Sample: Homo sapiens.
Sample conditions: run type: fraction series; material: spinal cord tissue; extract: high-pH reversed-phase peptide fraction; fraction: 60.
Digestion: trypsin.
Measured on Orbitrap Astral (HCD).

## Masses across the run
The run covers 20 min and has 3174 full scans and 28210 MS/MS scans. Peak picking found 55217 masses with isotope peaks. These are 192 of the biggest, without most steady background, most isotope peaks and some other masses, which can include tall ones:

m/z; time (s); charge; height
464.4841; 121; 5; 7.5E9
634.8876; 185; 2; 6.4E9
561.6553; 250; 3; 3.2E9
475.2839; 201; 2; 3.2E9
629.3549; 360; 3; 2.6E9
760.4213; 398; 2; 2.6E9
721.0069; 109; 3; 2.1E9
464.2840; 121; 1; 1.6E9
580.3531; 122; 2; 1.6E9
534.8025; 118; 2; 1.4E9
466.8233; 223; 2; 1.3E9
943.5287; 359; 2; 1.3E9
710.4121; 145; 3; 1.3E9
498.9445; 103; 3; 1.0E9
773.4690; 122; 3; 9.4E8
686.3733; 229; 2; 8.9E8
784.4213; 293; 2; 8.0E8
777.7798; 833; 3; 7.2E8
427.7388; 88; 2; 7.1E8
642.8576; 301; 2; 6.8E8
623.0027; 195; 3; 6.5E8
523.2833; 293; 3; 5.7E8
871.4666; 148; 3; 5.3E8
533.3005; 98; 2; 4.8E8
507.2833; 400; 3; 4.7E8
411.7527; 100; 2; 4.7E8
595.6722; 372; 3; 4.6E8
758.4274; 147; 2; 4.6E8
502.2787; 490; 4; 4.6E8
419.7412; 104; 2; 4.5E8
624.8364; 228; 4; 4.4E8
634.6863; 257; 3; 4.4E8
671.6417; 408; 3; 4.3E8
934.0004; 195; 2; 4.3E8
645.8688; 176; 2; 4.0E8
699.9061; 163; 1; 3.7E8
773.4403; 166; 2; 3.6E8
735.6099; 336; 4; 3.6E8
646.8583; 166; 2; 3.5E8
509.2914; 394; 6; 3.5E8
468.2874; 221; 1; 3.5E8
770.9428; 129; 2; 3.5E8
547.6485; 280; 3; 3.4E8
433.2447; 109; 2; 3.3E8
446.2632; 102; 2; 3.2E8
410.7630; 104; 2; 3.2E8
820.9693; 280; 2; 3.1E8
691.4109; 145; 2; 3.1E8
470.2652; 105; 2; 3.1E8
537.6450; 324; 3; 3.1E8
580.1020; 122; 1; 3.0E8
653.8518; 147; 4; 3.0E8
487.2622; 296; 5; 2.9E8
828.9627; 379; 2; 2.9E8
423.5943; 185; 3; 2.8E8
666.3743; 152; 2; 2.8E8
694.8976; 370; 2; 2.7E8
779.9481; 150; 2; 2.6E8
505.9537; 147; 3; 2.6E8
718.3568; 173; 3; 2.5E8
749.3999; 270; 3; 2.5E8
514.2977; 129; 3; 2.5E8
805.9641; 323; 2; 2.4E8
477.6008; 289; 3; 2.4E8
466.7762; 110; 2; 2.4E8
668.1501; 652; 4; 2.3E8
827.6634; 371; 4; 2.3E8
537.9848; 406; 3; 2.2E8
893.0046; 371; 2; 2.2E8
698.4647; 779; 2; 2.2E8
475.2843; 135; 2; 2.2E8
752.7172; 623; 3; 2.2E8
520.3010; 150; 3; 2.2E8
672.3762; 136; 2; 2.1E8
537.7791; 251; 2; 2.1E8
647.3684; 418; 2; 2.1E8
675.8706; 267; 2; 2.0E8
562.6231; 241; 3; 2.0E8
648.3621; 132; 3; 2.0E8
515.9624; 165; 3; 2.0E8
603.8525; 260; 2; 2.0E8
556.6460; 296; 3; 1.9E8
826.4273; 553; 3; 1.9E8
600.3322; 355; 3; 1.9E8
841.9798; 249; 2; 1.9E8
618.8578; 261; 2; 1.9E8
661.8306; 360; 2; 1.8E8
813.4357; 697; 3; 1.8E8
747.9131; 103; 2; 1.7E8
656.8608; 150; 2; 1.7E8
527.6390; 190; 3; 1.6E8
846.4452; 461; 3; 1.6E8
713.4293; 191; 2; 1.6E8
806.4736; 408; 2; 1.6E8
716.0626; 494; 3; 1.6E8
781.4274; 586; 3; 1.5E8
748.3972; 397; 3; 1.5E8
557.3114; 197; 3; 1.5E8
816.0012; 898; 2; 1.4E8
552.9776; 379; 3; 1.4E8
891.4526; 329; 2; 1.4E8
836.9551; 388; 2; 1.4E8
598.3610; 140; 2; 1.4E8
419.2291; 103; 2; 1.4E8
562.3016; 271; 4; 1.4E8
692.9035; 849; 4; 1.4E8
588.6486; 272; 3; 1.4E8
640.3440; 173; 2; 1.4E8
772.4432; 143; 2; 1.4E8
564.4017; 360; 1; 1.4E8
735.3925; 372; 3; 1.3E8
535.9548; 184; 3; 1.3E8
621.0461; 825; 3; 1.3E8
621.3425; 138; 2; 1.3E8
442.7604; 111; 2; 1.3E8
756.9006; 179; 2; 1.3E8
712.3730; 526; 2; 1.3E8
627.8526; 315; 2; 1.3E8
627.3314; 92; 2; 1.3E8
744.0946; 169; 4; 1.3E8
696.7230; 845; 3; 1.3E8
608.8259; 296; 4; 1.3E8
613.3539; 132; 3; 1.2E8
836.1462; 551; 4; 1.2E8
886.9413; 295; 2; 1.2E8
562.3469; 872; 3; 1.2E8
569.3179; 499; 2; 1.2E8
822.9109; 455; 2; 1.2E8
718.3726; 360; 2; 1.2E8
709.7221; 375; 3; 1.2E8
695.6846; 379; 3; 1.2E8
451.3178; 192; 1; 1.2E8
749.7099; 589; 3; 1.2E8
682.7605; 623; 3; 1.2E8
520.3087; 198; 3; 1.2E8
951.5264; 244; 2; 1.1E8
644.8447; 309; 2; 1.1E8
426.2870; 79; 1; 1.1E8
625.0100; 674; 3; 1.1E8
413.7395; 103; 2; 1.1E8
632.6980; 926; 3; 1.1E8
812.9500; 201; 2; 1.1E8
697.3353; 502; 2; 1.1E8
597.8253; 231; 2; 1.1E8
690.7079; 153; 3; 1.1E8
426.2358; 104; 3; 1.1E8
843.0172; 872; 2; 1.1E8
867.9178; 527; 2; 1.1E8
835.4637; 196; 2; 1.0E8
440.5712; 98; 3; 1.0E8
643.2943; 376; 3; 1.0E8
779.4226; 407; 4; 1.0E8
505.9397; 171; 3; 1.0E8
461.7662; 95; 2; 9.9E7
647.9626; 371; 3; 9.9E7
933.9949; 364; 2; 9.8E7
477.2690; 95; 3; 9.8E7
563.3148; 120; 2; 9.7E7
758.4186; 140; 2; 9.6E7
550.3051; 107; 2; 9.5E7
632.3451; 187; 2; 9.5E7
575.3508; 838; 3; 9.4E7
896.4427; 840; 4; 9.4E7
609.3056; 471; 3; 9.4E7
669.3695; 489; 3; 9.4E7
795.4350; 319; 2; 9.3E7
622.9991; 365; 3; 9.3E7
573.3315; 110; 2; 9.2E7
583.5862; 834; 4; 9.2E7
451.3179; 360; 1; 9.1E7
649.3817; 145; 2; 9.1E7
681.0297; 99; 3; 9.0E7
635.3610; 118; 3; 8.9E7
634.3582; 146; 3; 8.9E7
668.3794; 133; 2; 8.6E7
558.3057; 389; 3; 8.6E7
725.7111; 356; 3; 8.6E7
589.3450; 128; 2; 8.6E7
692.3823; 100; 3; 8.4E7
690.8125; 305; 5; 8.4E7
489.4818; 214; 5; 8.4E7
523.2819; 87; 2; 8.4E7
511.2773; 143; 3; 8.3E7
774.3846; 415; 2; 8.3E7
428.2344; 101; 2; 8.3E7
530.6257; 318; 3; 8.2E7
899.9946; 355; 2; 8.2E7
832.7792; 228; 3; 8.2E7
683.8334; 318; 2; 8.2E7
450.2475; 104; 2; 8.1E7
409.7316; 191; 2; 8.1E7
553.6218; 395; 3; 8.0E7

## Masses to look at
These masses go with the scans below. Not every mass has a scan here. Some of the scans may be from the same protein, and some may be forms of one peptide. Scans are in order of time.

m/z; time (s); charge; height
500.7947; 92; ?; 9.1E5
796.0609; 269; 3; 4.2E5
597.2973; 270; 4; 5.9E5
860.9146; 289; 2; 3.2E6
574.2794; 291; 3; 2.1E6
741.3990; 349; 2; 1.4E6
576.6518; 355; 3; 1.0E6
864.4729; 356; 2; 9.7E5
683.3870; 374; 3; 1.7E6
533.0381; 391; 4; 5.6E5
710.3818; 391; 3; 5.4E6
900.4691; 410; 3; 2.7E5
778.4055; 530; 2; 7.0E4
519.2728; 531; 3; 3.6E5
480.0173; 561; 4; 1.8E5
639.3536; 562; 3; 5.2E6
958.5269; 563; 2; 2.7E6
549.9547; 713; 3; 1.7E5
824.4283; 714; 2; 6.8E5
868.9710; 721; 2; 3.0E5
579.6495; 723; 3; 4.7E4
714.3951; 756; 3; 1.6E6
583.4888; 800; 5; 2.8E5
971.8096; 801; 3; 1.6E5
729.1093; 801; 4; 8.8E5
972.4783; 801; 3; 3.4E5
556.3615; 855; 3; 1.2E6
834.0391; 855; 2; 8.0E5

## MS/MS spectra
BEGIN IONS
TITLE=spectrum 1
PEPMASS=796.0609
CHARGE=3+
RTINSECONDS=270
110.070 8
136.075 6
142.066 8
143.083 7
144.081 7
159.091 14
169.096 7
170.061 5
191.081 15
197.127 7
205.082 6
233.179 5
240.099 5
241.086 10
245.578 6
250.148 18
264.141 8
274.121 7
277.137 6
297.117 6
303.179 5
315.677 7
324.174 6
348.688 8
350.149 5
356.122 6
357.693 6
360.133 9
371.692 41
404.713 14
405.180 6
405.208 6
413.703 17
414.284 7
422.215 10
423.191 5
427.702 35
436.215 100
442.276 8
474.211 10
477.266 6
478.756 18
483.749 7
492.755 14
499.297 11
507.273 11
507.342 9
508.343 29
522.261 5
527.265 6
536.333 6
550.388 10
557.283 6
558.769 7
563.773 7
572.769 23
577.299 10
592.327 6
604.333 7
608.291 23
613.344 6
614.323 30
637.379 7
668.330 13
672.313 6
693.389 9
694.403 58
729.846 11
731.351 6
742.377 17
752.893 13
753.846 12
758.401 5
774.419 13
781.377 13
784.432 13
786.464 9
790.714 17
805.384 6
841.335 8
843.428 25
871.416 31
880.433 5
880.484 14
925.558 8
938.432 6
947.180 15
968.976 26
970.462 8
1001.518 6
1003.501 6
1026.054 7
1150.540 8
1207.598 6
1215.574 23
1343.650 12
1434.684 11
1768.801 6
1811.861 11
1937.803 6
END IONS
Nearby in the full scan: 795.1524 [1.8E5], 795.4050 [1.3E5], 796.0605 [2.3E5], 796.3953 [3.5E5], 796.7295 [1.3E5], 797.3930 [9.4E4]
What it could be:
1. [TMTpro]-HGDQEIC[Carbamidomethyl]AQYWGEGK[TMTpro] (firm, 99%)
Protein: Receptor-type tyrosine-protein phosphatase C (PTPRC, P08575)
Explained peaks:
- 436.215: b5++
- 694.403: y4
- 371.692: b4++
- 427.702: b5-NH3++
- 871.416: b5
- 614.323: b3
- 508.343: y2
- 843.428: a5
- 572.769: b7++
- 608.291: b8++
- 1215.574: b8
- 250.148: b2++
- 742.377: b4
- 159.091: W immonium
- 492.755: b6++
- 880.484: y5
- 1343.650: b9
- 753.846: b10++
- 499.297: b2
- 577.299: y7-H2O++
- 360.133: internal C[Carbamidomethyl]AQ
- 110.070: H immonium
- 442.276: b1
- 274.121: internal IC[Carbamidomethyl]
- 637.379: y3
- 563.773: b7-H2O++
- 414.284: a1
- 483.749: b6-H2O++
- 136.075: Y immonium
- 672.313: b9++
- 350.149: internal YW

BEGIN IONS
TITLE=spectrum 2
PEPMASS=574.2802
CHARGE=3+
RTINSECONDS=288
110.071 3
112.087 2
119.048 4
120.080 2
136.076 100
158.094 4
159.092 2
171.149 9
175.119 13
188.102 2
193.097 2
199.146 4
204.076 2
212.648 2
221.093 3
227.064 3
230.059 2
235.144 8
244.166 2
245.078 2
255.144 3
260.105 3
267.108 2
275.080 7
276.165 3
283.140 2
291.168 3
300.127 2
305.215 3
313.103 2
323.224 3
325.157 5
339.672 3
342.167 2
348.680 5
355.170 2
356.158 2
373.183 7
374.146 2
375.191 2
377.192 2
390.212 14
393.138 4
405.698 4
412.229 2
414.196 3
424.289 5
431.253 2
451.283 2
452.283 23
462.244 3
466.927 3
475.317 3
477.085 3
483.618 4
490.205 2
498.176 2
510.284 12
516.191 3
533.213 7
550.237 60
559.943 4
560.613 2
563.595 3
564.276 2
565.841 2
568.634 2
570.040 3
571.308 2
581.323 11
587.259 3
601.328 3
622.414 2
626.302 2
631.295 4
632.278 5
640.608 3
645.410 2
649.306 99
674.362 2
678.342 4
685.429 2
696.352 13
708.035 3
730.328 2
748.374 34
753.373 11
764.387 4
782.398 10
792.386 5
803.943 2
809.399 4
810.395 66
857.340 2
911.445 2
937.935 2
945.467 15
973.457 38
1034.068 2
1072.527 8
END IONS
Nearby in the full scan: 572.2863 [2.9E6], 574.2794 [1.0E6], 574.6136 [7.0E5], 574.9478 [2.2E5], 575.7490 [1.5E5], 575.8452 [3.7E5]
What it could be:
1. [TMTpro]-FEDGGYVVC[Carbamidomethyl]NTR (firm, 99%)
Protein: Galectin-9B (LGALS9B, Q3B8N2) (or a close relative)
Explained peaks:
- 136.076: Y immonium
- 649.306: y5
- 810.395: b5
- 550.237: y4
- 973.457: b6
- 748.374: y6
- 452.283: b1
- 945.467: a6
- 390.212: y3
- 696.352: b3
- 175.119: y1
- 581.323: b2
- 753.373: b4
- 782.398: a5
- 171.149: internal VV-CO
- 1072.527: b7
- 533.213: y4-NH3
- 275.080: internal C[Carbamidomethyl]N
- 373.183: y3-NH3
- 424.289: a1
- 792.386: b5-H2O
- 325.157: y5++
- 632.278: y5-NH3
- 199.146: internal VV
- 631.295: y5-H2O
- 393.138: internal DGGY
- 678.342: b3-H2O
- 158.094: y1-NH3
- 305.215: cleaved tag
- 276.165: y2
- 227.064: internal ED-H2O
- 260.105: internal VC[Carbamidomethyl]
- 221.093: internal GY
- 374.146: internal VC[Carbamidomethyl]N
- 120.080: F immonium
- 911.445: y7
- 245.078: internal ED
- 267.108: y4-NH3++
- 193.097: internal GY-CO
- 112.087: R-NH3 immonium

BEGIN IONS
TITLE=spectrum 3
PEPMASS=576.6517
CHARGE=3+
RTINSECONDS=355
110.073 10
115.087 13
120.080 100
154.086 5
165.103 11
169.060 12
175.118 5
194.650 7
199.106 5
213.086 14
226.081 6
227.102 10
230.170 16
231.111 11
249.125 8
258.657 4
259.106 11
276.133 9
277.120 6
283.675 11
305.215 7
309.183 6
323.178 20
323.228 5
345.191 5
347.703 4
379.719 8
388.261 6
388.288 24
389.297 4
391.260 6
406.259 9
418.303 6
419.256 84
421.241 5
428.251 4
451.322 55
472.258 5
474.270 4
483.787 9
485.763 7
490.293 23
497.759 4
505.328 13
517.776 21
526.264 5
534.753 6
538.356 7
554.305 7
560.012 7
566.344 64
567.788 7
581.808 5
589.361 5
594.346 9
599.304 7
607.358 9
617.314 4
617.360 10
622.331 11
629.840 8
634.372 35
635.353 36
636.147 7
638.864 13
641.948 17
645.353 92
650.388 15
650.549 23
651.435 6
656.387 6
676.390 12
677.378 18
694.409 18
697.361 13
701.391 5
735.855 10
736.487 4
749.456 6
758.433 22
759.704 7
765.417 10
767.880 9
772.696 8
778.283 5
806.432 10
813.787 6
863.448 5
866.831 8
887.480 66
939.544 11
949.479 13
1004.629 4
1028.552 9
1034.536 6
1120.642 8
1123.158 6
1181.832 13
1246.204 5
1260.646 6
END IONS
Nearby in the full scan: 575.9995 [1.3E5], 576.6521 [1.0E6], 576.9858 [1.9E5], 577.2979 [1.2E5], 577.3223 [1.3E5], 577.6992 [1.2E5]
What it could be:
1. [TMTpro]-NPELEFQDK[TMTpro] (firm, 99%)
Protein: Phosphorylase b kinase regulatory subunit beta (PHKB, Q93100)
Explained peaks:
- 120.080: F immonium
- 645.353: b3
- 419.256: b1
- 887.480: b5
- 566.344: y2
- 451.322: y1
- 758.433: b4
- 677.378: y3-NH3
- 694.409: y3
- 676.390: y3-H2O
- 283.675: y2++
- 259.106: internal EF-H2O
- 227.102: internal PE
- 617.360: a3
- 276.133: internal FQ
- 249.125: internal EF-CO
- 305.215: cleaved tag
- 485.763: y5++
- 391.260: a1
- 1034.536: b6
- 277.120: internal EF
- 421.241: y4++
- 199.106: internal PE-CO
- 347.703: y3++

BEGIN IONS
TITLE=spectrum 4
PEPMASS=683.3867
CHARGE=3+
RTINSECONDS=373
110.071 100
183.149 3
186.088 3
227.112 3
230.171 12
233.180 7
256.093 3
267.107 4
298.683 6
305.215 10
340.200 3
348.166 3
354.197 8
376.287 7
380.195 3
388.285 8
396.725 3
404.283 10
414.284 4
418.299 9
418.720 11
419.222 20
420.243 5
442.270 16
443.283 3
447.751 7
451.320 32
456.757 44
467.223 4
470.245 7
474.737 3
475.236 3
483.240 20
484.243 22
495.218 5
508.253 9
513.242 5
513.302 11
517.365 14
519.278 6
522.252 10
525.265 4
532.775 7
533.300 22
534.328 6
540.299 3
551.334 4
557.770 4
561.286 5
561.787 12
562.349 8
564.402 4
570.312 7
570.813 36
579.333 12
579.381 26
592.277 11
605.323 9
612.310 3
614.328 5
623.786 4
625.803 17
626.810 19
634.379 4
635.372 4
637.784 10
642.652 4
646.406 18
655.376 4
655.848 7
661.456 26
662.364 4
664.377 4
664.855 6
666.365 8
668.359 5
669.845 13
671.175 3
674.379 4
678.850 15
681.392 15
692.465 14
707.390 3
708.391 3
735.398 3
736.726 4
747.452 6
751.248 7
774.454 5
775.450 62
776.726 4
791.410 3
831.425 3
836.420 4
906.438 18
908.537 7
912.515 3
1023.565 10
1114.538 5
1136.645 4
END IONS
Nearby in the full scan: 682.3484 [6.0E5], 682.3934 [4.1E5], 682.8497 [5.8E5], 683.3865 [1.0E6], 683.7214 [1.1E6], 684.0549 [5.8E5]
What it could be:
1. [TMTpro]-LVEEHLDSEIQK[TMTpro] (firm, 99%)
Protein: Thioredoxin domain-containing protein 9 (TXNDC9, O14530)
Explained peaks:
- 110.071: H immonium
- 775.450: b4
- 456.757: b5++
- 570.813: b7++
- 451.320: y1
- 579.381: y2
- 646.406: b3
- 678.850: b9++
- 692.465: y3
- 517.365: b2
- 669.845: b9-H2O++
- 513.302: b6++
- 305.215: cleaved tag
- 1023.565: y6
- 605.323: b8-H2O++
- 418.299: b1
- 562.349: y2-NH3
- 908.537: y5
- 447.751: b5-H2O++
- 747.452: a4
- 614.328: b8++
- 495.218: internal VEEH
- 267.107: internal EH
- 1136.645: y7
- 735.398: b10++
- 912.515: b5
- 380.195: internal EHL

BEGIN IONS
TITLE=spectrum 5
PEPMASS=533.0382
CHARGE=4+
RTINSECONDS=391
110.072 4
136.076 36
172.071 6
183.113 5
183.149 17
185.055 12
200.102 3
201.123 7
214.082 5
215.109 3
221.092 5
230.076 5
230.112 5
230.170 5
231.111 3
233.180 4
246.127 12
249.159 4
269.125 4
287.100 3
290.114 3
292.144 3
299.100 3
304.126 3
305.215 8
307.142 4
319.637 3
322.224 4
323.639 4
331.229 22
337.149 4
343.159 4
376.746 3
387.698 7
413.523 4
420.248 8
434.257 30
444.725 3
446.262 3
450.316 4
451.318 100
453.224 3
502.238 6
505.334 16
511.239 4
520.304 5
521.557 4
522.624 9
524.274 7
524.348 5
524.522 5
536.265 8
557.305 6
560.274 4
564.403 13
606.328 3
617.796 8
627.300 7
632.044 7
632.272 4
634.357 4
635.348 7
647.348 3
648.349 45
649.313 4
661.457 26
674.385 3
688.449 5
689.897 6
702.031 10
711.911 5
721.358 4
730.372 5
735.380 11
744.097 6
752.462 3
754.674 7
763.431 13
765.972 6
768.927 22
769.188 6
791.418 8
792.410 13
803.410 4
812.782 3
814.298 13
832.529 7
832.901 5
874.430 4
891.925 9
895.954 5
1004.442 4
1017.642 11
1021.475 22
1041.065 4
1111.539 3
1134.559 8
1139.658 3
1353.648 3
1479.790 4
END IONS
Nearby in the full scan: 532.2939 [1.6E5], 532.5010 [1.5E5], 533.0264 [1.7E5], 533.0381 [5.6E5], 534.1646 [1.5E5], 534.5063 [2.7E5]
What it could be:
1. [TMTpro]-EVDSGNDIYGNPIK[TMTpro] (firm, 99%)
Protein: Metalloproteinase inhibitor 2 (TIMP2, P16035)
Explained peaks:
- 451.318: y1
- 648.349: b3
- 136.076: Y immonium
- 434.257: b1
- 661.457: y3
- 1021.475: b7
- 331.229: y3++
- 505.334: a2
- 792.410: b5
- 564.403: y2
- 735.380: b4
- 1134.559: b8
- 305.215: cleaved tag
- 832.529: y5
- 172.071: internal GN
- 230.076: internal ND
- 221.092: internal YG
- 343.159: internal NDI
- 269.125: internal GNP
- 1004.442: b7-NH3
- 287.100: internal GND

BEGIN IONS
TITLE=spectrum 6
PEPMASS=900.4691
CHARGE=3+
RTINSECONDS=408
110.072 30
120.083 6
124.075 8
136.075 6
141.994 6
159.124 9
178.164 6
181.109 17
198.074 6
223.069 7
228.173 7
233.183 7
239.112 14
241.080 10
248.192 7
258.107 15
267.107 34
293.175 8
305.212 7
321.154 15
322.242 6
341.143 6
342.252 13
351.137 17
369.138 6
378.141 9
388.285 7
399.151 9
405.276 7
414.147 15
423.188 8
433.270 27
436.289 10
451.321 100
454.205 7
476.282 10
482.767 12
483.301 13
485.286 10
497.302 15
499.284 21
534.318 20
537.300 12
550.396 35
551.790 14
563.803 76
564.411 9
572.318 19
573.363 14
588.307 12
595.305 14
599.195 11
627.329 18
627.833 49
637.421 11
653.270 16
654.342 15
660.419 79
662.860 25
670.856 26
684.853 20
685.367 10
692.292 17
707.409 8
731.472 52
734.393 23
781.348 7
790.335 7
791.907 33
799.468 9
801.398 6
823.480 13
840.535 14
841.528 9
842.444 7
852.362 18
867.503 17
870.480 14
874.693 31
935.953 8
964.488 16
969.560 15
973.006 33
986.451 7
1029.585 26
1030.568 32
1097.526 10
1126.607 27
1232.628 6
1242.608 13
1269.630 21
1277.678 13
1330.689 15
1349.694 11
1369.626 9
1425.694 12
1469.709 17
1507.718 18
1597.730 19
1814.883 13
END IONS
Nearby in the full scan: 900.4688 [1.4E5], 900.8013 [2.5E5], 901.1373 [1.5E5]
What it could be:
1. [TMTpro]-LLEAHEEQNVDSYTESVK[TMTpro] (firm, 99%)
Protein: Alpha-soluble NSF attachment protein (NAPA, P54920)
Explained peaks:
- 451.321: y1
- 660.419: b3
- 563.803: b7++
- 731.472: b4
- 627.833: b8++
- 550.396: y2
- 791.907: b11++
- 1030.568: y6
- 110.072: H immonium
- 1126.607: b7
- 734.393: b10++
- 499.284: b6++
- 684.853: b9++
- 867.503: y5
- 1814.883: b13-H2O
- 637.421: y3
- 305.212: cleaved tag
- 1232.628: y8
- 136.075: Y immonium

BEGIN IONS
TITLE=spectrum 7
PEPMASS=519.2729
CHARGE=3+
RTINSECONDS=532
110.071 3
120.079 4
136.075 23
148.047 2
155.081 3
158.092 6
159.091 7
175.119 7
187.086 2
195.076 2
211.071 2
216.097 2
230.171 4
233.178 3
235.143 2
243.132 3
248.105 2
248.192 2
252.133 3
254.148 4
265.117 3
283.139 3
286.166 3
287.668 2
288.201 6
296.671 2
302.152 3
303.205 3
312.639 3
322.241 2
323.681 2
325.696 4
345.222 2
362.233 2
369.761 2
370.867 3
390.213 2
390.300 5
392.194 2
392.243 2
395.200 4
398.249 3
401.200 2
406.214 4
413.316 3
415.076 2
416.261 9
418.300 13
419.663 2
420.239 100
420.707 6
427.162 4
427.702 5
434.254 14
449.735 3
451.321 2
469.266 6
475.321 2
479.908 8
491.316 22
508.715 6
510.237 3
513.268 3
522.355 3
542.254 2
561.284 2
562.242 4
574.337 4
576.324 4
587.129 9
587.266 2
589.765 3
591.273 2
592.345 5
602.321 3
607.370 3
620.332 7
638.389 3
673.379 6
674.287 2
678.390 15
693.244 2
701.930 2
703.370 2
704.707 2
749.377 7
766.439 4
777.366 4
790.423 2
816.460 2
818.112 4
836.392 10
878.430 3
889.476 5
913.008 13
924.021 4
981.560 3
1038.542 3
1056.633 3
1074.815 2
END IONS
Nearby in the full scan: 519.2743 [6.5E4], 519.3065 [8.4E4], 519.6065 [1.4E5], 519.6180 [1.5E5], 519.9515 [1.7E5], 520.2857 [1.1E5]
What it could be:
1. [TMTpro]-EWEEYVQIR (firm, 99%)
Protein: Actin-histidine N-methyltransferase (SETD3, Q86TU7)
Explained peaks:
- 136.075: Y immonium
- 678.390: y5
- 434.254: b1
- 416.261: y3
- 159.091: W immonium
- 175.119: y1
- 749.377: b3
- 620.332: b2
- 288.201: y2
- 158.092: y1-NH3
- 592.345: a2
- 878.430: b4
- 513.268: parent-H2O+++
- 398.249: y3-H2O
- 602.321: b2-H2O

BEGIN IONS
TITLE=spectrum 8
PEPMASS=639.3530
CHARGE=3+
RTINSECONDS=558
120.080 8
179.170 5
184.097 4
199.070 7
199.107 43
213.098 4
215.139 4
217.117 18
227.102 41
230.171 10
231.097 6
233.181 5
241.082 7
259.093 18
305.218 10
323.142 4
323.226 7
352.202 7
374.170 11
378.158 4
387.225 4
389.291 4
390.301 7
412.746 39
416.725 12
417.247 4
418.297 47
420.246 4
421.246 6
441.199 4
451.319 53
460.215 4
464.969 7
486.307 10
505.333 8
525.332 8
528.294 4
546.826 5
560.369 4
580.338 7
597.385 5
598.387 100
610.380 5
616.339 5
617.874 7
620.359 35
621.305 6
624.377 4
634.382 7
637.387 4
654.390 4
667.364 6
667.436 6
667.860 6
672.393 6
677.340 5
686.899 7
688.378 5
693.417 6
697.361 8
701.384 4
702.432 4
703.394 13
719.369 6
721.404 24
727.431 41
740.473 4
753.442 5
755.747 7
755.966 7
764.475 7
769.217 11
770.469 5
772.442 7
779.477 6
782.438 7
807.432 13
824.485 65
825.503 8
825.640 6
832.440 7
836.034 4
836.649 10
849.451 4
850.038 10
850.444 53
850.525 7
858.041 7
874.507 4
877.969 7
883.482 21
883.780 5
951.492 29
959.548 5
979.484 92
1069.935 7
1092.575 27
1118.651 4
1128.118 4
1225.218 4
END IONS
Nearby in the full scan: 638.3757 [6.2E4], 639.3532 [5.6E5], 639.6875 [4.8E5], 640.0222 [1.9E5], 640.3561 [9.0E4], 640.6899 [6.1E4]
What it could be:
1. [TMTpro]-ISDTEELPEFK[TMTpro] (firm, 99%)
Protein: Phosphorylase b kinase regulatory subunit beta (PHKB, Q93100)
Explained peaks:
- 598.387: y2
- 979.484: b6
- 824.485: y4
- 451.319: y1
- 850.444: b5
- 418.297: b1
- 199.107: internal PE-CO
- 227.102: internal PE
- 727.431: y3
- 412.746: y4++
- 620.359: b3
- 951.492: a6
- 1092.575: b7
- 721.404: b4
- 259.093: internal EE
- 703.394: b4-H2O
- 374.170: internal PEF
- 505.333: b2
- 120.080: F immonium
- 697.361: y9-H2O++
- 832.440: b5-H2O
- 390.301: a1
- 241.082: internal EE-H2O
- 231.097: internal TE

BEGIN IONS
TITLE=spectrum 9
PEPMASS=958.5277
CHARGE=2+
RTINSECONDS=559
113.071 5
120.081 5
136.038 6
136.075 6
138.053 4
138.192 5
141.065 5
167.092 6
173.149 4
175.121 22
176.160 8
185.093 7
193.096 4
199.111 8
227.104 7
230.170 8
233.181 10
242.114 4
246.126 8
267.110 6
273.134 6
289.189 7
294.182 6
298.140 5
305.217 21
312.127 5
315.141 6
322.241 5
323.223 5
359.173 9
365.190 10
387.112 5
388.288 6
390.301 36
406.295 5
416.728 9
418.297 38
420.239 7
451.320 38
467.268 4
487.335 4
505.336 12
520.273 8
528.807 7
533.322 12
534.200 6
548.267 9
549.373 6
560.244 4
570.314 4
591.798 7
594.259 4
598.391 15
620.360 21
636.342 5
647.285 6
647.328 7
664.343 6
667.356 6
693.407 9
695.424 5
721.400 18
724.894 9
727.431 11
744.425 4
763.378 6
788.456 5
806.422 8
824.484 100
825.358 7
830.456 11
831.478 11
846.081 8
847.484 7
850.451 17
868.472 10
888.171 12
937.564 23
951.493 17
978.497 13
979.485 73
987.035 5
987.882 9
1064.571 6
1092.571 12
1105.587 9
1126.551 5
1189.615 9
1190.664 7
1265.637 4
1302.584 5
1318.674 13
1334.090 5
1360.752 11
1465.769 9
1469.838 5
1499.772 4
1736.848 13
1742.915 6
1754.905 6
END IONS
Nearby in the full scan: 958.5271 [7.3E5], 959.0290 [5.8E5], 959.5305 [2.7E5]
Same neutral mass as scan 8, in a different charge state and at about the same time. Recurring here: that scan's b4, b5, b6, b7, y1, y2, y3 and y4.
What it could be:
1. [TMTpro]-ISDTEELPEFK[TMTpro] (firm, 99%)
Protein: Phosphorylase b kinase regulatory subunit beta (PHKB, Q93100)
Explained peaks:
- 824.484: y4
- 979.485: b6
- 451.320: y1
- 418.297: b1
- 390.301: a1
- 937.564: y5
- 620.360: b3
- 305.217: cleaved tag
- 721.400: b4
- 951.493: a6
- 850.451: b5
- 598.391: y2
- 1318.674: b9
- 505.336: b2
- 1092.571: b7
- 727.431: y3
- 693.407: a4
- 1189.615: b8
- 227.104: internal PE
- 120.081: F immonium

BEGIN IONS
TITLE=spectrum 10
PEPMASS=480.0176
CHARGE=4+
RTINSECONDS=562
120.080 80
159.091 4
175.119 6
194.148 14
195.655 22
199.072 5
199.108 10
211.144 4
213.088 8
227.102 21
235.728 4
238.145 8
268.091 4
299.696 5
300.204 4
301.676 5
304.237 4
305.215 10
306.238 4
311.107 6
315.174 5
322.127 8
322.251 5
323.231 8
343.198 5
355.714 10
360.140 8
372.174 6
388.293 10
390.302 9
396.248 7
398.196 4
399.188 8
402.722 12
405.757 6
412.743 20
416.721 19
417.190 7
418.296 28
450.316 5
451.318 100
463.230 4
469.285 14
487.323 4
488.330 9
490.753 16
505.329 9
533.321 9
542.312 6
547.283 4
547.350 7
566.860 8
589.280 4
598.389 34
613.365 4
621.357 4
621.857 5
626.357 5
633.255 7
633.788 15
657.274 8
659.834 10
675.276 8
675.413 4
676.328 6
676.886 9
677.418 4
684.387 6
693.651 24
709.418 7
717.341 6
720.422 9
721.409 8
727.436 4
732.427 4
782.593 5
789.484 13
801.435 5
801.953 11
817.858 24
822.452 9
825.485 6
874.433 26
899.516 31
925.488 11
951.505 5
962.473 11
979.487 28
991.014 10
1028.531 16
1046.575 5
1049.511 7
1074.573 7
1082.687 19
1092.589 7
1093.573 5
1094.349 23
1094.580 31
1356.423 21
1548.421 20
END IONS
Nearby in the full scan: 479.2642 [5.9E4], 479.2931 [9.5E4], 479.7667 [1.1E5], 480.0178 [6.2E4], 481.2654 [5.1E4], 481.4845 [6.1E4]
What it could be:
1. [TMTpro]-ISDTEELPEFK[TMTpro] via the M+1 peak (firm, 99%)
Protein: Phosphorylase b kinase regulatory subunit beta (PHKB, Q93100)
Explained peaks:
- 451.318: y1
- 120.080: F immonium
- 598.389: y2
- 418.296: b1
- 979.487: b6
- 412.743: y4++
- 469.285: y5++
- 305.215: cleaved tag
- 505.329: b2
- 390.302: a1
- 721.409: b4
- 360.140: internal TEE
- 1074.573: b7-H2O
- 709.418: y3-H2O
- 372.174: internal EEL
- 299.696: y2++
- 727.436: y3
- 487.323: b2-H2O

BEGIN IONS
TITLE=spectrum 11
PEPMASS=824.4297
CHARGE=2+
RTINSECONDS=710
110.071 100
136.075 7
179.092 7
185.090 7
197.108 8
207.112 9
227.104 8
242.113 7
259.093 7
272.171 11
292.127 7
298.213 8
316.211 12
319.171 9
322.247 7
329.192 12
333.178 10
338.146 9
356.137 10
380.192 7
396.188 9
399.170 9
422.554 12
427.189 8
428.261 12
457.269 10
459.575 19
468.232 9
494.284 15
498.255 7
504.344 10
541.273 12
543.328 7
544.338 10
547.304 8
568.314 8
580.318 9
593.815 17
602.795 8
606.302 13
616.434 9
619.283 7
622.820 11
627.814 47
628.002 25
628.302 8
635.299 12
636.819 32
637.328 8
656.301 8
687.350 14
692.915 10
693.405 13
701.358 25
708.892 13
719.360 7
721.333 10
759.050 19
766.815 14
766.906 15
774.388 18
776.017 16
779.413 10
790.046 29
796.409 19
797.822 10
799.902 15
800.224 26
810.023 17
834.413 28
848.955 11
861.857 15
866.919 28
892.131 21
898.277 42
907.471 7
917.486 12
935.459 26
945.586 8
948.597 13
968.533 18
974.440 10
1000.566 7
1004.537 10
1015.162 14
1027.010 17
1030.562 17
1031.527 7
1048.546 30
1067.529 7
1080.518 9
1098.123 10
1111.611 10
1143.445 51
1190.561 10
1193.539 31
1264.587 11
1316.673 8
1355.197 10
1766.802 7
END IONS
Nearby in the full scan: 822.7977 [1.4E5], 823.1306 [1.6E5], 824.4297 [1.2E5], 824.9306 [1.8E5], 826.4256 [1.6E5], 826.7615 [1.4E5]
What it could be:
1. [TMTpro]-EGDDLTLHSFLP (good, 95%)
Protein: P-selectin glycoprotein ligand 1 (SELPLG, Q14242)
Explained peaks:
- 110.071: H immonium
- 627.814: b9-H2O++
- 636.819: b9++
- 1048.546: b7
- 834.413: b5
- 935.459: b6
- 701.358: b10-H2O++
- 766.906: b11++
- 606.302: b3
- 721.333: b4
- 907.471: a6

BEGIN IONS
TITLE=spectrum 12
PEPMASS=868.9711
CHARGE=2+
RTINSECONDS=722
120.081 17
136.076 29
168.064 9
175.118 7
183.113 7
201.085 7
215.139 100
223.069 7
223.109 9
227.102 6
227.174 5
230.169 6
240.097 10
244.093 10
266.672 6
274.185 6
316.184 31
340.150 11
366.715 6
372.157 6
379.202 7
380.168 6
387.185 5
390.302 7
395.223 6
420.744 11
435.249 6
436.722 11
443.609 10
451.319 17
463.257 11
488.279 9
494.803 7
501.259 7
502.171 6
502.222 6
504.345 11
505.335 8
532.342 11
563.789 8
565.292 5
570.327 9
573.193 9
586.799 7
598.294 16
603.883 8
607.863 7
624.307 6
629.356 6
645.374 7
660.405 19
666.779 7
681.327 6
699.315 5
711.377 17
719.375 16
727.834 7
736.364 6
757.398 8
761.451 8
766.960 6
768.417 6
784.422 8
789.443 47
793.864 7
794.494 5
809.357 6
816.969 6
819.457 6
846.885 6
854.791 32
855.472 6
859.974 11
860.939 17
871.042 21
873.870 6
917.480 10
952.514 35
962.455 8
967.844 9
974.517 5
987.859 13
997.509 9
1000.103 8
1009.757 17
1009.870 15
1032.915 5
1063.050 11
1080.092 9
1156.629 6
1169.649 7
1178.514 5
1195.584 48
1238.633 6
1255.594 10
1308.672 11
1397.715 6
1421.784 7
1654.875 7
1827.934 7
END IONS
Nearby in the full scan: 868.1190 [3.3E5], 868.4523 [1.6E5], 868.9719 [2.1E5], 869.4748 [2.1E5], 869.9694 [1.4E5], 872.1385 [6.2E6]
What it could be:
1. [TMTpro]-QVQEYQDLLTPV (firm, 99%)
Protein: Phosphorylase b kinase regulatory subunit beta (PHKB, Q93100)
Explained peaks:
- 215.139: y2
- 1195.584: b7
- 789.443: b4
- 952.514: b5
- 316.184: y3
- 136.076: Y immonium
- 660.405: b3
- 859.974: parent-H2O++
- 504.345: a2
- 532.342: b2
- 1308.672: b8
- 761.451: a4
- 1421.784: b9
- 768.417: y7-NH3

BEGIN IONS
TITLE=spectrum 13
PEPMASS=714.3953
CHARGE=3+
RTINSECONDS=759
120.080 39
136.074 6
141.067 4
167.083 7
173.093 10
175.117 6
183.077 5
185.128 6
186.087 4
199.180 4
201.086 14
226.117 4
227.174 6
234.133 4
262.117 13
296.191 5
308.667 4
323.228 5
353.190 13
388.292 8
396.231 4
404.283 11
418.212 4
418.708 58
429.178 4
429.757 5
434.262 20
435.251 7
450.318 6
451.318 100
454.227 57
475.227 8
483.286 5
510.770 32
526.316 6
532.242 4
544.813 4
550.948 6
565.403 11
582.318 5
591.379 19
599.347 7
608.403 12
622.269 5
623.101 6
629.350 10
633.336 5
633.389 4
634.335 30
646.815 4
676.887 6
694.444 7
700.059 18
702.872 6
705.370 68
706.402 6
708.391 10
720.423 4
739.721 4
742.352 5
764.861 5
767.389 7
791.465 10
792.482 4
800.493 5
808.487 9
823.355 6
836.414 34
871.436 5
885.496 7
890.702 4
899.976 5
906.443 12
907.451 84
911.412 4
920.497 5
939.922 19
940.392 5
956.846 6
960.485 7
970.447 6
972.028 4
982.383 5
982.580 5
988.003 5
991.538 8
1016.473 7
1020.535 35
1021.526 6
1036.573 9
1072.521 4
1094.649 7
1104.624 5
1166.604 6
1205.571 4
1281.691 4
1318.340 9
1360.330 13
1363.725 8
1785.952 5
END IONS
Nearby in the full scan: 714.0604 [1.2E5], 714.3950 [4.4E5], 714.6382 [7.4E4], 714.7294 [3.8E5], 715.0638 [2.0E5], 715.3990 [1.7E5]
What it could be:
1. [TMTpro]-EAEAMALLAEAERK[TMTpro] via the M+1 peak (good, 90%)
Protein: Alpha-soluble NSF attachment protein (NAPA, P54920)
Explained peaks:
- 451.318: y1
- 907.451: b6
- 705.370: b4
- 1020.535: b7
- 836.414: b5
- 634.335: b3
- 434.262: b1
- 708.391: parent-NH3+++

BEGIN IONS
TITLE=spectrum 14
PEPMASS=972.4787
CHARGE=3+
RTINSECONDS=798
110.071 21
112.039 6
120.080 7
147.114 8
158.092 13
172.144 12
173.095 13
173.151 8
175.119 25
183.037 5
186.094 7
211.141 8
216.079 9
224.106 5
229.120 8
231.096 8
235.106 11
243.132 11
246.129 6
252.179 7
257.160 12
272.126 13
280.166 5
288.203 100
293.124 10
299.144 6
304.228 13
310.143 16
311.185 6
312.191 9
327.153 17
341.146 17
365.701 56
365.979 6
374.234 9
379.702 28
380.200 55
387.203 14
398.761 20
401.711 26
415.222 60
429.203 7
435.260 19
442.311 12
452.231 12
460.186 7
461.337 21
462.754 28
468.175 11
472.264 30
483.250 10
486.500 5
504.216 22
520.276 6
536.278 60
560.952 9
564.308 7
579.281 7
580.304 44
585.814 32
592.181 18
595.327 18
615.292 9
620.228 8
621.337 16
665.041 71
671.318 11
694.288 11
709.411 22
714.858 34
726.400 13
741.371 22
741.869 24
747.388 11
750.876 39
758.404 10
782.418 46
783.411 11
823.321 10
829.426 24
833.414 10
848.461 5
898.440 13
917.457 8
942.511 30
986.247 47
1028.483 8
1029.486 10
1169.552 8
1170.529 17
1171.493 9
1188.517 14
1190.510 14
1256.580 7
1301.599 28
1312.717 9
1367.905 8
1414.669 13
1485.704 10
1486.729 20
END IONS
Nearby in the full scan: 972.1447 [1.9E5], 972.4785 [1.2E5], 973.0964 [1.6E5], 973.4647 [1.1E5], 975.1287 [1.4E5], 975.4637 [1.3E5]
What it could be:
1. [TMTpro]-C[Carbamidomethyl]VGHALEVEEALLC[Carbamidomethyl]MDGAGPPDLR via the M+2 peak (firm, 99%)
Protein: Thymidine phosphorylase (TYMP, P19971)
Explained peaks:
- 288.203: y2
- 536.278: b7++
- 415.222: b5++
- 380.200: b4++ M+1
- 782.418: y8
- 580.304: y5-NH3
- 714.858: b10++
- 585.814: b8++
- 942.511: b6
- 1301.599: y12
- 379.702: b4++
- 462.754: b6-H2O++
- 175.119: y1
- 829.426: b5
- 741.869: b11-H2O++ M+1
- 741.371: b11-H2O++
- 110.071: H immonium
- 621.337: b3
- 1188.517: y11
- 158.092: y1-NH3
- 1414.669: y13
- 483.250: y4-NH3
- 758.404: b4
- 1485.704: y14
- 1029.486: y10 M+1
- 1171.493: y11-NH3
- 1028.483: y10
- 564.308: b2

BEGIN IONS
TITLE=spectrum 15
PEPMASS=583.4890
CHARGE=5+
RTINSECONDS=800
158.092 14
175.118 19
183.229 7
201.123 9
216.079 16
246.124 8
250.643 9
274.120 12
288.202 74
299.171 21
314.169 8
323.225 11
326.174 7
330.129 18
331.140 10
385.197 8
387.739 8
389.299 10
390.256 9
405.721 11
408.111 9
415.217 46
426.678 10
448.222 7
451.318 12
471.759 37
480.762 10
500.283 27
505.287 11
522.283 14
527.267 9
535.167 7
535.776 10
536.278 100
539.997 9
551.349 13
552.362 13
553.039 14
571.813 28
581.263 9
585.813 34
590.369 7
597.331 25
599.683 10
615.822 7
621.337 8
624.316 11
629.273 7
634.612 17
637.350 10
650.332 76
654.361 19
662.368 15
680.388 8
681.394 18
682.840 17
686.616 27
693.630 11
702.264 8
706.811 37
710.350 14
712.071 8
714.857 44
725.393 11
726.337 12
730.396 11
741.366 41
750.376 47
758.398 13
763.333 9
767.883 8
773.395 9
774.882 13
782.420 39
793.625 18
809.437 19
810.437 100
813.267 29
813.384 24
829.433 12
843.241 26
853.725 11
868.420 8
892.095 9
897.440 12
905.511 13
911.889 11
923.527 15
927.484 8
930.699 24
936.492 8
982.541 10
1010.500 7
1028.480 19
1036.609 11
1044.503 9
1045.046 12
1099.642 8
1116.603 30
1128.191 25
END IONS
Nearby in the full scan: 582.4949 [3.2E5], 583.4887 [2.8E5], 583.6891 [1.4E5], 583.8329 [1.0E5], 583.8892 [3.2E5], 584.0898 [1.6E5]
What it could be:
1. [TMTpro]-C[Carbamidomethyl]VGHALEVEEALLC[Carbamidomethyl]MDGAGPPDLR (firm, 99%)
Protein: Thymidine phosphorylase (TYMP, P19971)
Explained peaks:
- 536.278: b7++
- 650.332: b9++
- 288.202: y2
- 750.376: b11++
- 415.217: b5++
- 714.857: b10++
- 741.366: b11-H2O++
- 782.420: y8
- 471.759: b6++
- 585.813: b8++
- 500.283: y4
- 597.331: y5
- 299.171: y5++
- 654.361: y6
- 175.118: y1
- 1028.480: y10
- 330.129: internal EEA
- 158.092: y1-NH3
- 758.398: b4
- 897.440: y9
- 274.120: internal LC[Carbamidomethyl]
- 829.433: b5
- 730.396: a4
- 725.393: y7
- 527.267: b7-H2O++
- 250.643: y4++
- 246.124: internal LC[Carbamidomethyl]-CO
- 314.169: internal ALE
- 621.337: b3

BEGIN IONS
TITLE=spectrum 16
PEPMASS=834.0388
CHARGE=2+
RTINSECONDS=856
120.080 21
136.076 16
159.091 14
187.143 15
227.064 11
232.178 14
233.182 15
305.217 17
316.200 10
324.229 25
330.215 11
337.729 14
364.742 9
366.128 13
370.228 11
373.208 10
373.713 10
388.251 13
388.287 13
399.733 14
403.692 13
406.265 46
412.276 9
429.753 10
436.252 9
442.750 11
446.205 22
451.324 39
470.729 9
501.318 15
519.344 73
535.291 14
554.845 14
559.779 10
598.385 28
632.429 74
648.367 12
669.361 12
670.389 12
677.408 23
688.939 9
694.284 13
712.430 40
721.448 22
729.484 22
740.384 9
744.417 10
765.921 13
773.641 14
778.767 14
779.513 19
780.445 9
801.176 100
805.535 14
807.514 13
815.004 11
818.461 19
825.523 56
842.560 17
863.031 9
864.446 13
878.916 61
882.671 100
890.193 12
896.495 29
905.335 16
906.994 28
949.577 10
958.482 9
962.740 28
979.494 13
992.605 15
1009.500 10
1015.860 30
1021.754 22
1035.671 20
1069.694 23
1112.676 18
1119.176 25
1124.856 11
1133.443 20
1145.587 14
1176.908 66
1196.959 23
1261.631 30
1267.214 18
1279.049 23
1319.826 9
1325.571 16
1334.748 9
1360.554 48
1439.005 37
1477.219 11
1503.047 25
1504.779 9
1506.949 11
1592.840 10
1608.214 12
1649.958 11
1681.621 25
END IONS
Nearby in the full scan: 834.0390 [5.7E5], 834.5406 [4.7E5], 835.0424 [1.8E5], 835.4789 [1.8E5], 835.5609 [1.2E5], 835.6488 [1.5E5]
What it could be:
1. [TMTpro]-TILPLINFK[TMTpro] (firm, 99%)
Protein: 1-phosphatidylinositol 4,5-bisphosphate phosphodiesterase gamma-2 (PLCG2, P16885)
Explained peaks:
- 632.429: b3
- 519.344: b2
- 825.523: y4
- 406.265: b1
- 712.430: y3
- 451.324: y1
- 598.385: y2
- 324.229: internal ILP
- 1069.694: b7
- 729.484: b4
- 120.080: F immonium
- 1035.671: y6
- 842.560: b5

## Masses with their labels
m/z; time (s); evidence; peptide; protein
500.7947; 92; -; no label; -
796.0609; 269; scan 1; [TMTpro]-HGDQEIC[Carbamidomethyl]AQYWGEGK[TMTpro]; PTPRC
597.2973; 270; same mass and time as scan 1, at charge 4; [TMTpro]-HGDQEIC[Carbamidomethyl]AQYWGEGK[TMTpro]; PTPRC
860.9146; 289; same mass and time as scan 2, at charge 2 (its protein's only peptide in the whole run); [TMTpro]-FEDGGYVVC[Carbamidomethyl]NTR; LGALS9B (or a close relative) (rests on one peptide)
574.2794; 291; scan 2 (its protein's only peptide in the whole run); [TMTpro]-FEDGGYVVC[Carbamidomethyl]NTR; LGALS9B (or a close relative) (rests on one peptide)
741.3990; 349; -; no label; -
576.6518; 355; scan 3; [TMTpro]-NPELEFQDK[TMTpro]; PHKB
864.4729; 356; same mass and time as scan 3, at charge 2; [TMTpro]-NPELEFQDK[TMTpro]; PHKB
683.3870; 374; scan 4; [TMTpro]-LVEEHLDSEIQK[TMTpro]; TXNDC9
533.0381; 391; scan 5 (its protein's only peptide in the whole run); [TMTpro]-EVDSGNDIYGNPIK[TMTpro]; TIMP2 (rests on one peptide)
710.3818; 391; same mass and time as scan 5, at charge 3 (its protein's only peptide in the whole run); [TMTpro]-EVDSGNDIYGNPIK[TMTpro]; TIMP2 (rests on one peptide)
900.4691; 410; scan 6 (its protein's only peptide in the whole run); [TMTpro]-LLEAHEEQNVDSYTESVK[TMTpro]; NAPA (rests on one peptide)
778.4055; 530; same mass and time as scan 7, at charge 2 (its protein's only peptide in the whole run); [TMTpro]-EWEEYVQIR; SETD3 (rests on one peptide)
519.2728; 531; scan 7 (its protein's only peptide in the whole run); [TMTpro]-EWEEYVQIR; SETD3 (rests on one peptide)
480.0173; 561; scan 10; [TMTpro]-ISDTEELPEFK[TMTpro] via the M+1 peak; PHKB
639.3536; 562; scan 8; [TMTpro]-ISDTEELPEFK[TMTpro]; PHKB
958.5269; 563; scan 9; [TMTpro]-ISDTEELPEFK[TMTpro]; PHKB
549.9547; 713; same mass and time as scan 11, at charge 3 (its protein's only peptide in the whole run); [TMTpro]-EGDDLTLHSFLP; SELPLG (rests on one peptide)
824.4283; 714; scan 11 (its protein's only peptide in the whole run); [TMTpro]-EGDDLTLHSFLP; SELPLG (rests on one peptide)
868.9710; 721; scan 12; [TMTpro]-QVQEYQDLLTPV; PHKB
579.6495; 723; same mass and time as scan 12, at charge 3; [TMTpro]-QVQEYQDLLTPV; PHKB
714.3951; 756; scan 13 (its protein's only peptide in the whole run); [TMTpro]-EAEAMALLAEAERK[TMTpro] via the M+1 peak; NAPA (rests on one peptide)
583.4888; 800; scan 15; [TMTpro]-C[Carbamidomethyl]VGHALEVEEALLC[Carbamidomethyl]MDGAGPPDLR; TYMP
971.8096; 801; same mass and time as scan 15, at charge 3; [TMTpro]-C[Carbamidomethyl]VGHALEVEEALLC[Carbamidomethyl]MDGAGPPDLR; TYMP
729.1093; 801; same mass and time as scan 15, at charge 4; [TMTpro]-C[Carbamidomethyl]VGHALEVEEALLC[Carbamidomethyl]MDGAGPPDLR; TYMP
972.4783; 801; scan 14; [TMTpro]-C[Carbamidomethyl]VGHALEVEEALLC[Carbamidomethyl]MDGAGPPDLR via the M+2 peak; TYMP
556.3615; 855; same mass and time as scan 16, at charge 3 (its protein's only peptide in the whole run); [TMTpro]-TILPLINFK[TMTpro]; PLCG2 (rests on one peptide)
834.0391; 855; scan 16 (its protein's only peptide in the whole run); [TMTpro]-TILPLINFK[TMTpro]; PLCG2 (rests on one peptide)

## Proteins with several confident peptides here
- Scans 3, 8, 9, 10 and 12: 3 peptides of Phosphorylase b kinase regulatory subunit beta (PHKB, Q93100). These scans cover residues 384-395, 673-683 and 1013-1021 of its 1093 residues.
- Scans 6 and 13: 2 peptides of Alpha-soluble NSF attachment protein (NAPA, P54920). These scans cover residues 7-20 and 247-264 of its 295 residues.